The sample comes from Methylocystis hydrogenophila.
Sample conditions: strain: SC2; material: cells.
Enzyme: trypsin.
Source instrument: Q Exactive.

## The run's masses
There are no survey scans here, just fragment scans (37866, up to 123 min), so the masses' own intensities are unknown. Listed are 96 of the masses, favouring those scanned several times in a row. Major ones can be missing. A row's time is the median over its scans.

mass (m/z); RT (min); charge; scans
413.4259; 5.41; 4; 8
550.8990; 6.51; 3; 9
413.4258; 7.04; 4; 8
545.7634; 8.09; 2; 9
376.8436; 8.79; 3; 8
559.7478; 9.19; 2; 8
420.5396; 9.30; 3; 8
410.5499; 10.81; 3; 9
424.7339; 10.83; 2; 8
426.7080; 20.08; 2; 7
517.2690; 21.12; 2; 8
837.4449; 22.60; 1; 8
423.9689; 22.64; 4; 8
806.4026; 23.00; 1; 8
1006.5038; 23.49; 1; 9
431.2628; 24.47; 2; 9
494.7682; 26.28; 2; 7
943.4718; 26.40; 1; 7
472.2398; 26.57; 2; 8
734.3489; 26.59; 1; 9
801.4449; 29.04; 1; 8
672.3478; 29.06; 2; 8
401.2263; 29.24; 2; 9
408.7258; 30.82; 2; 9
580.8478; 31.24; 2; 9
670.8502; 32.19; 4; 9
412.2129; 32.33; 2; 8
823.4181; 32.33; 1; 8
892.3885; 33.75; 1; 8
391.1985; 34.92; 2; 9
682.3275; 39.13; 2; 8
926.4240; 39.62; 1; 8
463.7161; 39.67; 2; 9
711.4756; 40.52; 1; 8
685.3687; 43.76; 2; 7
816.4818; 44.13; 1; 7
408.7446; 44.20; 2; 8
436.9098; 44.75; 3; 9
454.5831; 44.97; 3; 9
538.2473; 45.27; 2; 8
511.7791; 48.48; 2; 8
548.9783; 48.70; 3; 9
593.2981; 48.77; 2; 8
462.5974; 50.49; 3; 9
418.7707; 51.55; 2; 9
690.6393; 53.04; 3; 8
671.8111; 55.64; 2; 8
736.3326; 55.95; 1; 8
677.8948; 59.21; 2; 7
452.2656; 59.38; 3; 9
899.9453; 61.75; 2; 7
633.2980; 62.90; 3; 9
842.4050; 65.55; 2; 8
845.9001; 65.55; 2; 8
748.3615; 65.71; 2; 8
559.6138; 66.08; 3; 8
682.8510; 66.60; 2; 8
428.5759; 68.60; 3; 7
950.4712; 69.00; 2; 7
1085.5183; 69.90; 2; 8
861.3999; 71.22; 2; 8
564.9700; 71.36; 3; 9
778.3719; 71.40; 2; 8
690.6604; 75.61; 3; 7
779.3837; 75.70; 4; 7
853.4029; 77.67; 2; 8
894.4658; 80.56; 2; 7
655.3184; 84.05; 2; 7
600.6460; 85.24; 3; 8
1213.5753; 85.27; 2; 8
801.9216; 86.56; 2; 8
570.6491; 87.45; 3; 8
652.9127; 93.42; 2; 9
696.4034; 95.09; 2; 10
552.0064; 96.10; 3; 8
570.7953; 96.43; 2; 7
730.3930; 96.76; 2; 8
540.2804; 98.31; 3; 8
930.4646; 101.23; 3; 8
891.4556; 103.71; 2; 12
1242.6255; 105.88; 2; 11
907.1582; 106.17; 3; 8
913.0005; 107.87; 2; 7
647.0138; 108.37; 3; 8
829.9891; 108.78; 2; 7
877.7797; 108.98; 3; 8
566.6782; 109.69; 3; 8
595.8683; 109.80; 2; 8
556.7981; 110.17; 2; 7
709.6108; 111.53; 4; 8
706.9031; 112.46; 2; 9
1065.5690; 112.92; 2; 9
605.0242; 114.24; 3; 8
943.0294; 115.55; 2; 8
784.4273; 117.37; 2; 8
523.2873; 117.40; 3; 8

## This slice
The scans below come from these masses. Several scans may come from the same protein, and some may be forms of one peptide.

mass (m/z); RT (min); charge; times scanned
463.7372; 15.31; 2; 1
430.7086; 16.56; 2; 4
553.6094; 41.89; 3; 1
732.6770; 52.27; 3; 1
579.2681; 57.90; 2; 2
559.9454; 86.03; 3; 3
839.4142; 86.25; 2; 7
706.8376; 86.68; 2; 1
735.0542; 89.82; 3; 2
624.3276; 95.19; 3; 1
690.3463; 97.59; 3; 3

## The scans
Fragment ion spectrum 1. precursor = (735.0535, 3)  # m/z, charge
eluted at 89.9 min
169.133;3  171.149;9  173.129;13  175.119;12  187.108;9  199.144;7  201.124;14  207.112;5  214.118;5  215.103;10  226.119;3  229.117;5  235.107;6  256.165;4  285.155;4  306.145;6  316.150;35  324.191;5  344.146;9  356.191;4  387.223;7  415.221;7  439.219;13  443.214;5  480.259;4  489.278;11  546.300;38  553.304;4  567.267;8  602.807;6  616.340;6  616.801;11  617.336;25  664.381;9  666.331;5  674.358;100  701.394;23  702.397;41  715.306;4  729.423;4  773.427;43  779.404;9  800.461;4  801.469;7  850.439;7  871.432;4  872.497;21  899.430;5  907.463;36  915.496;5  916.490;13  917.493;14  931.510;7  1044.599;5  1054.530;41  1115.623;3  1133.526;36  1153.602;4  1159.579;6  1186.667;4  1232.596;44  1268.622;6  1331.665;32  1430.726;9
Candidate sequences:
  AYAIVDHTFDVVVVGAGGSGLR (99%)
Explained peaks:
- y1, 175.12
- y5, 489.28
- y6, 546.30
- y7, 617.34
- y8, 674.36
- y9, 773.43
- y10, 872.50
- b2, 235.11
- b3, 306.15
- b8, 871.43
- b10, 1133.53
- b10^2+, 567.27
- b11, 1232.60
- b11^2+, 616.80
- b12, 1331.67
- b12^2+, 666.33
- b13, 1430.73
- a2, 207.11
- internal VV-28, 171.15
- internal VD-28, 187.11
- internal VV, 199.14
- internal VD, 215.10
- internal VVG, 256.17
- internal VGAG, 285.16

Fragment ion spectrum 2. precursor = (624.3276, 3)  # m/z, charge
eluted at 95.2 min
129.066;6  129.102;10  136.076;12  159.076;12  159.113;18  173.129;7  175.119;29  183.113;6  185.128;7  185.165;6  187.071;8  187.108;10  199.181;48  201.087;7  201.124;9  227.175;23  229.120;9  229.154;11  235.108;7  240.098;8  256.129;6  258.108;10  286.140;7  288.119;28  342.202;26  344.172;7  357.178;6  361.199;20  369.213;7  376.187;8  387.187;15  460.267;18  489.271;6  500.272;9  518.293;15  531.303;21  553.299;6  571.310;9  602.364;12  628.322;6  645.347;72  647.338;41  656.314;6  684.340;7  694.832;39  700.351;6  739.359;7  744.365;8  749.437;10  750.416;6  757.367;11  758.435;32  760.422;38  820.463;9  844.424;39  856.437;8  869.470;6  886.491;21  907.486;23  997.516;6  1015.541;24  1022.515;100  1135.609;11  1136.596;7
Candidate sequences:
  TGEVLAEGVEQINAVWR (99%)
Explained peaks:
- y1, 175.12
- y2, 361.20
- y3, 460.27
- y4, 531.30
- y5, 645.35
- y6, 758.44
- y7, 886.49
- y8, 1015.54
- b2, 159.08
- b3, 288.12
- b4, 387.19
- b5, 500.27
- b6, 571.31
- b7, 700.35
- b8, 757.37
- b9, 856.44
- y2-17, 344.17
- y5-17, 628.32
- y7-17, 869.47
- y8-18, 997.52
- b6-18, 553.30
- b8-18, 739.36
- internal AEG-18, 240.10
- internal AEG, 258.11
- internal GEV, 286.14
- internal EVL, 342.20
- internal VEQ, 357.18

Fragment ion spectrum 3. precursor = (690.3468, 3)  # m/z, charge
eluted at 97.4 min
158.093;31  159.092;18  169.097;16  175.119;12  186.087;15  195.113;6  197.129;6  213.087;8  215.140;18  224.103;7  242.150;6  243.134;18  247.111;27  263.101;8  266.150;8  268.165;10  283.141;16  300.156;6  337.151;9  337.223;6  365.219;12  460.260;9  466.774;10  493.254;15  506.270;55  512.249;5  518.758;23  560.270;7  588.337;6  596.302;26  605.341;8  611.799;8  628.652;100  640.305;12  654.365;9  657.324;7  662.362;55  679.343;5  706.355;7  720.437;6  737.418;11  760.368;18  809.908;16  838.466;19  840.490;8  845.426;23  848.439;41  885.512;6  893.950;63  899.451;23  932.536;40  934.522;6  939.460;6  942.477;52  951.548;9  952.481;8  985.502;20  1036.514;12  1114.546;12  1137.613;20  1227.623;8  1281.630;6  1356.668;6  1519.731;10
Candidate sequences:
  NAPPAVYELEHWGVPFSR (99%)
Explained peaks:
- y1, 175.12
- y4, 506.27
- y5, 605.34
- y6, 662.36
- y7, 848.44
- y8, 985.50
- y8^2+, 493.25
- y9, 1114.55
- y10, 1227.62
- y11, 1356.67
- y12, 1519.73
- y12^2+, 760.37
- y13^2+, 809.91
- y14^2+, 845.43
- y15^2+, 893.95
- y15^3+, 596.30
- y16^2+, 942.48
- y16^3+, 628.65
- b2, 186.09
- b3, 283.14
- a2, 158.09
- internal AP, 169.10
- internal PP, 195.11
- internal VP, 197.13
- internal EL-28, 215.14
- internal EL, 243.13
- internal APP, 266.15
- internal PAV, 268.17
- internal PPAV, 365.22
- internal PAVYE, 560.27
- internal PPAVYE, 657.32
- Imm-W, 159.09

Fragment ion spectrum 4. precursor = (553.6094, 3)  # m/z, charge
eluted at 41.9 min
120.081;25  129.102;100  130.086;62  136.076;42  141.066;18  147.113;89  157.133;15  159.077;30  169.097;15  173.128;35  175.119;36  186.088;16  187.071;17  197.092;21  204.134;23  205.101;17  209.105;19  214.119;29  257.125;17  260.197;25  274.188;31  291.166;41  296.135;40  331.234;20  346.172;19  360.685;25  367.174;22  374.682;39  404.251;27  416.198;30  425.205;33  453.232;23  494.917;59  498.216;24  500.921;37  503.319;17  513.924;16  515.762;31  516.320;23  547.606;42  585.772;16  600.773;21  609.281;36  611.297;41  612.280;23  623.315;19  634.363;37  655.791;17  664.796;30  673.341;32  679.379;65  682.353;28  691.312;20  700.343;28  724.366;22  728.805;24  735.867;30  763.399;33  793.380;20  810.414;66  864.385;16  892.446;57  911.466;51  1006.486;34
Candidate sequences:
  TGHAMLHTMYGQALK (99%)
Explained peaks:
- y1, 147.11
- y2, 260.20
- y3, 331.23
- y5, 516.32
- y6, 679.38
- y7, 810.41
- y8, 911.47
- y12^2+, 682.35
- y13^3+, 500.92
- b2, 159.08
- b3, 296.14
- b4, 367.17
- b5, 498.22
- b6, 611.30
- b7^2+, 374.68
- b8^2+, 425.21
- b11^2+, 600.77
- b12^2+, 664.80
- y1-18, 129.10
- y1-17, 130.09
- y9-18^2+, 515.76
- y12-18^2+, 673.34
- b2-18, 141.07
- b8-18^2+, 416.20
- b12-18^2+, 655.79
- b13-18^2+, 691.31
- parent-18^3+, 547.61
- internal GQ, 186.09
- internal HA, 209.11
- internal GQA, 257.13
- internal HAML, 453.23
- Imm-Y, 136.08

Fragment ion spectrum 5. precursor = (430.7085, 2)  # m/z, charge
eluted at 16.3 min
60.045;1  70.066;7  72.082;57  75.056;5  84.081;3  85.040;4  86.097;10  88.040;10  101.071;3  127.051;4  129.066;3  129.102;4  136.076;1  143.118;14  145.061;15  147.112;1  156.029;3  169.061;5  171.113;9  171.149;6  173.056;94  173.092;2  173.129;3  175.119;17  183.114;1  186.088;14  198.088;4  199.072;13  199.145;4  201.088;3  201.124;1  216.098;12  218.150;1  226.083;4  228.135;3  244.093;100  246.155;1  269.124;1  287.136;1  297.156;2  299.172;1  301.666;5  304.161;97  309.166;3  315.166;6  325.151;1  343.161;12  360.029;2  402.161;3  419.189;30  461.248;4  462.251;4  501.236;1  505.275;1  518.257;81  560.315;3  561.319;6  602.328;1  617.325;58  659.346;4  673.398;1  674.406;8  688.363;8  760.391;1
Candidate sequences:
  DGAVVDER (99%)
Explained peaks:
- y1, 175.12
- y2, 304.16
- y3, 419.19
- y4, 518.26
- y5, 617.33
- y5^2+, 309.17
- y6, 688.36
- b2, 173.06
- b3, 244.09
- b4, 343.16
- y2-17, 287.14
- y3-17, 402.16
- y4-17, 501.24
- b3-18, 226.08
- b4-18, 325.15
- a1, 88.04
- a2, 145.06
- a3, 216.10
- a4, 315.17
- internal GA-28, 101.07
- internal GA, 129.07
- internal AV-28, 143.12
- internal AV, 171.11
- internal VV-28, 171.15
- internal VV, 199.15
- internal GAV, 228.14
- Imm-V, 72.08

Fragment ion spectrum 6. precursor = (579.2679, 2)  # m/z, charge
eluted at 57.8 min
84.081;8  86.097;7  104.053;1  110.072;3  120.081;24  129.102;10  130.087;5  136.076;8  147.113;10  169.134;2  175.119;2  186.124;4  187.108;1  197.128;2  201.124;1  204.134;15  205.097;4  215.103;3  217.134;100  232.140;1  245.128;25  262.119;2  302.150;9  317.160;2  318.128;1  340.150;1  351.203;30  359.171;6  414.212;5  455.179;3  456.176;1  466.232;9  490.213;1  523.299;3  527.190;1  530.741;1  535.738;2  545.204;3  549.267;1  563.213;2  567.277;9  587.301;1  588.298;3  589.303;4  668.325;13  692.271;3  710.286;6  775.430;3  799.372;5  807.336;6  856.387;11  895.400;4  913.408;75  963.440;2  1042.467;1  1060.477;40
Candidate sequences:
  PFGGMTTDFGK (99%)
Explained peaks:
- y1, 147.11
- y2, 204.13
- y3, 351.20
- y4, 466.23
- y5, 567.28
- y6, 668.33
- y7, 799.37
- y8, 856.39
- y9, 913.41
- y10, 1060.48
- y10^2+, 530.74
- b2, 245.13
- b3, 302.15
- b4, 359.17
- b5, 490.21
- b8, 807.34
- y1-18, 129.10
- y1-17, 130.09
- y2-18, 186.12
- y2-17, 187.11
- y5-18, 549.27
- y9-18, 895.40
- y10-18, 1042.47
- a2, 217.13
- internal FG, 205.10
- internal FGG, 262.12
- internal TTD, 318.13
- Imm-K-17, 84.08
- Imm-M, 104.05
- Imm-F, 120.08

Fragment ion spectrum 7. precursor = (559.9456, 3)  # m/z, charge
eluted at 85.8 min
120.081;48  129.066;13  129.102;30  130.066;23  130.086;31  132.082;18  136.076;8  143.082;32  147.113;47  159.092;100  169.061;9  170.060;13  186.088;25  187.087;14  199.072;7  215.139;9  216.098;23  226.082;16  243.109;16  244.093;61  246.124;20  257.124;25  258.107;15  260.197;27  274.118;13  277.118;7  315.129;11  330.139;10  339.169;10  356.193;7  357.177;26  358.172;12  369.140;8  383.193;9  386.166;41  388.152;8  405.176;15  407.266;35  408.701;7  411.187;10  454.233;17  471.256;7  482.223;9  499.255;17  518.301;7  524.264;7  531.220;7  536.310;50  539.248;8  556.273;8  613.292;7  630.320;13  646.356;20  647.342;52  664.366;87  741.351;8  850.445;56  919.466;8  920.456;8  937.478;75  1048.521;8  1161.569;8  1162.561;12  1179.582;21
Candidate sequences:
  AANELGGQSWQEFLK (99%)
Explained peaks:
- y1, 147.11
- y2, 260.20
- y3, 407.27
- y4, 536.31
- y5, 664.37
- y6, 850.45
- y7, 937.48
- y10, 1179.58
- b2, 143.08
- b3, 257.12
- b4, 386.17
- b5, 499.26
- b6, 556.27
- b7, 613.29
- b8, 741.35
- y1-18, 129.10
- y1-17, 130.09
- y4-18, 518.30
- y5-18, 646.36
- y5-17, 647.34
- y7-18, 919.47
- y7-17, 920.46
- y8-18^2+, 524.26
- y10-18, 1161.57
- y10-17, 1162.56
- b4-17, 369.14
- b5-17, 482.22
- b6-17, 539.25
- a4, 358.17
- a5, 471.26
- internal AN, 186.09
- internal QS, 216.10
- internal NE-18, 226.08
- internal GGQ, 243.11
- internal NE, 244.09
- internal SW-28, 246.12
- internal QE, 258.11
- internal SW, 274.12
- internal EF, 277.12
- internal ANE, 315.13
- internal GGQS, 330.14
- internal LGGQ, 356.19
- internal NEL, 357.18
- internal QEF, 405.18
- internal SWQE, 531.22
- Imm-F, 120.08
- Imm-W, 159.09

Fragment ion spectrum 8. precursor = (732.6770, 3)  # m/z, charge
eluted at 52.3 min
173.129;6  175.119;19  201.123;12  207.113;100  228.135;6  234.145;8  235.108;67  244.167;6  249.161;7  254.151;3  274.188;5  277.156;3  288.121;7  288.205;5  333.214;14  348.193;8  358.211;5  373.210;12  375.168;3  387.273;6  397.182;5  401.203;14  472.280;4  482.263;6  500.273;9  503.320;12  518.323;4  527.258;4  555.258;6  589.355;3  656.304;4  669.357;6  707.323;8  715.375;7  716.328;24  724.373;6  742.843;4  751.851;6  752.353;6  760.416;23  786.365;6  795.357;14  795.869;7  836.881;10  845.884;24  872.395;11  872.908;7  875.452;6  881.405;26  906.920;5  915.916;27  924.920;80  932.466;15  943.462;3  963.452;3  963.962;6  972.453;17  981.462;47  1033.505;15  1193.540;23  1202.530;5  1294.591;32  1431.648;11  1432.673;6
Candidate sequences:
  AYLSATSAHTC(cam)TGDGNAMVLR (99%)
Explained peaks:
- y1, 175.12
- y2, 288.21
- y3, 387.27
- y5, 589.36
- y7, 760.42
- y8, 875.45
- y9, 932.47
- y10, 1033.51
- y11, 1193.54
- y12, 1294.59
- y13, 1431.65
- y13^2+, 716.33
- y14^2+, 751.85
- y15^2+, 795.36
- y16^2+, 845.88
- y17^2+, 881.41
- y18^2+, 924.92
- y19^2+, 981.46
- b2, 235.11
- b3, 348.19
- y13-18^2+, 707.32
- y14-18^2+, 742.84
- y15-18^2+, 786.37
- y16-18^2+, 836.88
- y17-18^2+, 872.40
- y18-18^2+, 915.92
- y19-18^2+, 972.45
- a2, 207.11
- internal LS-28, 173.13
- internal LS, 201.12
- internal YL-28, 249.16
- internal YL, 277.16
- internal LSAT, 373.21
- internal TSAH, 397.18
- y14^2+ M+1, 752.35

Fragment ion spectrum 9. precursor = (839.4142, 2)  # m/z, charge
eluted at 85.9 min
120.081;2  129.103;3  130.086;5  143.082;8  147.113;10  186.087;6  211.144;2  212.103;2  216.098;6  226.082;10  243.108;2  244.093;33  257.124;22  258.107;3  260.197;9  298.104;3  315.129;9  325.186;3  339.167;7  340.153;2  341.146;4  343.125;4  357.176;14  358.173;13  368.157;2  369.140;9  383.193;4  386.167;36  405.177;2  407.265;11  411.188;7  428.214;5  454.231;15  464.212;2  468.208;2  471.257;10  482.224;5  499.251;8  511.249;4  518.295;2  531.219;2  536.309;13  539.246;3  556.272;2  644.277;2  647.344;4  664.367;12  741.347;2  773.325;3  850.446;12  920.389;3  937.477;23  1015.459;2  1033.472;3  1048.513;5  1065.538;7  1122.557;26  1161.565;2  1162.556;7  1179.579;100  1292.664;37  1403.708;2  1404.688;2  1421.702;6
Same neutral mass as scan 7, at another charge and at about the same time. The peaks in common include scan 7's y1, y2, y3, y4, y5, y6, y7 and y10.
Candidate sequences:
  AANELGGQSWQEFLK (99%)
Explained peaks:
- y1, 147.11
- y2, 260.20
- y3, 407.27
- y4, 536.31
- y5, 664.37
- y6, 850.45
- y7, 937.48
- y8, 1065.54
- y9, 1122.56
- y10, 1179.58
- y11, 1292.66
- y12, 1421.70
- b2, 143.08
- b3, 257.12
- b4, 386.17
- b5, 499.25
- b6, 556.27
- b8, 741.35
- y1-18, 129.10
- y1-17, 130.09
- y4-18, 518.30
- y5-17, 647.34
- y8-17, 1048.51
- y10-18, 1161.57
- y10-17, 1162.56
- y12-17, 1404.69
- b4-18, 368.16
- b4-17, 369.14
- b5-17, 482.22
- b6-17, 539.25
- a4, 358.17
- a5, 471.26
- internal AN, 186.09
- internal QS, 216.10
- internal NE-18, 226.08
- internal GGQ, 243.11
- internal NE, 244.09
- internal QE, 258.11
- internal ANE, 315.13
- internal NEL-18, 339.17
- internal NEL, 357.18
- internal QEF, 405.18
- internal ANEL, 428.21
- internal SWQE, 531.22
- Imm-F, 120.08

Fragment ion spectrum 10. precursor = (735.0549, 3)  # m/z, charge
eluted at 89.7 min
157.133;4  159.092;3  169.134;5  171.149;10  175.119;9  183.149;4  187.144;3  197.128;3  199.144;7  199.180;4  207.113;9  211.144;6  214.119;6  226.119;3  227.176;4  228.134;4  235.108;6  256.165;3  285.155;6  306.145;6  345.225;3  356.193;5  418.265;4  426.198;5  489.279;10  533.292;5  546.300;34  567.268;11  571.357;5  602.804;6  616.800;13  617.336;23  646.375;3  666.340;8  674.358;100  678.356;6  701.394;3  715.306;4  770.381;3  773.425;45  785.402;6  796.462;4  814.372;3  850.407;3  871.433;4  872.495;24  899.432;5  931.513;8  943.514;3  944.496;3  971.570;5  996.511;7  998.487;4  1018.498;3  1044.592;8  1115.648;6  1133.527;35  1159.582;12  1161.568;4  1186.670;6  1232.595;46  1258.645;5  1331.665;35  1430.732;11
Same precursor as scan 1 and at about the same time. Shared peaks include scan 1's b13, y1, y5, y6, y7, y8, y9 and y10.
Candidate sequences:
  AYAIVDHTFDVVVVGAGGSGLR (99%)
Explained peaks:
- y1, 175.12
- y3, 345.23
- y5, 489.28
- y6, 546.30
- y7, 617.34
- y8, 674.36
- y9, 773.43
- y10, 872.50
- y11, 971.57
- b2, 235.11
- b3, 306.15
- b7, 770.38
- b8, 871.43
- b9, 1018.50
- b10, 1133.53
- b10^2+, 567.27
- b11, 1232.60
- b11^2+, 616.80
- b12, 1331.67
- b12^2+, 666.34
- b13, 1430.73
- a2, 207.11
- internal VV-28, 171.15
- internal VV, 199.14
- internal VGA, 228.13
- internal VVG, 256.17
Likely interfering peptide: AAAAAAIDAVIDGITK (2+, m/z 735.91): b3 214.12, b4 285.16, b5 356.19, y4 418.27, y5 533.29, y6 646.38, y9 931.51, y10 1044.59, y12 1186.67

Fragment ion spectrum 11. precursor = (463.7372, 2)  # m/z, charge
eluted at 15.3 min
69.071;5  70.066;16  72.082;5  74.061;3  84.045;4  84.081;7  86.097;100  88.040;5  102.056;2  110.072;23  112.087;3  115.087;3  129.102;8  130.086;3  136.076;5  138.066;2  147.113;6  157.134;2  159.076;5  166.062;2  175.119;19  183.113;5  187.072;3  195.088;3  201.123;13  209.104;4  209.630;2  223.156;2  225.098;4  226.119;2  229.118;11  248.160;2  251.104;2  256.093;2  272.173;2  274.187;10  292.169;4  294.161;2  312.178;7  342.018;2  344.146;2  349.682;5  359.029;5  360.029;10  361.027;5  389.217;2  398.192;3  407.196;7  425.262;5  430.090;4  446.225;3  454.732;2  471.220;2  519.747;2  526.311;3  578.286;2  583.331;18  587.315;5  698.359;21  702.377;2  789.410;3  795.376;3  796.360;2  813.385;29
Candidate sequences:
  IDDGTIHR (60%)
  LDDGTIHR (35%)
Explained peaks for the first candidate:
- y1, 175.12
- y2, 312.18
- y3, 425.26
- y4, 526.31
- y5, 583.33
- y5^2+, 292.17
- y6, 698.36
- y6^2+, 349.68
- y7, 813.39
- y7^2+, 407.20
- b2, 229.12
- b3, 344.15
- y7-18, 795.38
- y7-17, 796.36
- y7-18^2+, 398.19
- a2, 201.12
- parent-18^2+, 454.73
- internal GT, 159.08
- Imm-T, 74.06
- Imm-L/I, 86.10
- Imm-D, 88.04
- Imm-H, 110.07
- Imm-R-17, 112.09

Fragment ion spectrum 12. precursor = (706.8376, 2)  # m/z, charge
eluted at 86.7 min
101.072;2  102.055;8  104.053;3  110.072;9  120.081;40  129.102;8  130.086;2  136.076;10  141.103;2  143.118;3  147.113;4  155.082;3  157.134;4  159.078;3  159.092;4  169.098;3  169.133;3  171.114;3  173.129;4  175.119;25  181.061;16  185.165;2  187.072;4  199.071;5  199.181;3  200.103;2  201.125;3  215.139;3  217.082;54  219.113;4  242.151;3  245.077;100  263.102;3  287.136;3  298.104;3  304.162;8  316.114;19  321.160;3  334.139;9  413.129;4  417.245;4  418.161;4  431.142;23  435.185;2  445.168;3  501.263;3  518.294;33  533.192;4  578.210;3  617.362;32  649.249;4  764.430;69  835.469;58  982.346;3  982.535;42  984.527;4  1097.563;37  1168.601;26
Candidate sequences:
  DEADFAFVTLER (99%)
Explained peaks:
- y1, 175.12
- y2, 304.16
- y3, 417.25
- y4, 518.29
- y5, 617.36
- y6, 764.43
- y7, 835.47
- y8, 982.54
- y9, 1097.56
- y10, 1168.60
- b2, 245.08
- b3, 316.11
- b4, 431.14
- b5, 578.21
- b6, 649.25
- y2-17, 287.14
- y4-17, 501.26
- b3-18, 298.10
- b4-18, 413.13
- a2, 217.08
- internal AD-28, 159.08
- internal VT-28, 173.13
- internal AD, 187.07
- internal VT, 201.13
- internal TL, 215.14
- internal FA, 219.11
- internal DF, 263.10
- internal ADF, 334.14
- Imm-E, 102.06
- Imm-F, 120.08

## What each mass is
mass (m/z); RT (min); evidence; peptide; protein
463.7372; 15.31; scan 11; IDDGTIHR (I or L uncertain); Succinate dehydrogenase flavoprotein subunit (A0ABX6EER9)
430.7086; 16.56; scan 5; DGAVVDER; proton-translocating NAD(P)(+) transhydrogenase (A0ABX6EIP5)
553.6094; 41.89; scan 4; TGHAMLHTMYGQALK; Succinate dehydrogenase flavoprotein subunit (A0ABX6EER9)
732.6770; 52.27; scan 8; AYLSATSAHTC(cam)TGDGNAMVLR; Succinate dehydrogenase flavoprotein subunit (A0ABX6EER9)
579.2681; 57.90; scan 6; PFGGMTTDFGK; a variant or close relative of Succinate dehydrogenase flavoprotein subunit (A0ABX6EER9)
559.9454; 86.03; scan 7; AANELGGQSWQEFLK; Uncharacterized protein (A0ABX6EHZ2)
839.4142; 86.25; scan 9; AANELGGQSWQEFLK; Uncharacterized protein (A0ABX6EHZ2)
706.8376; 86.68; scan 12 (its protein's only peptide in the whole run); DEADFAFVTLER; Dihydrofolate reductase (A0ABX6EG63) (rests on one peptide)
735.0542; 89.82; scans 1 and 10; AYAIVDHTFDVVVVGAGGSGLR; Succinate dehydrogenase flavoprotein subunit (A0ABX6EER9)
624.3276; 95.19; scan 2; TGEVLAEGVEQINAVWR; Succinate dehydrogenase flavoprotein subunit (A0ABX6EER9)
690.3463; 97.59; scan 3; NAPPAVYELEHWGVPFSR; Succinate dehydrogenase flavoprotein subunit (A0ABX6EER9)

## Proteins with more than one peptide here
- Scans 1, 2, 3, 4, 6, 8, 10 and 11: 7 peptides of Succinate dehydrogenase flavoprotein subunit (F7D13_03225, A0ABX6EER9, Methylocystis rosea) or of its close relatives.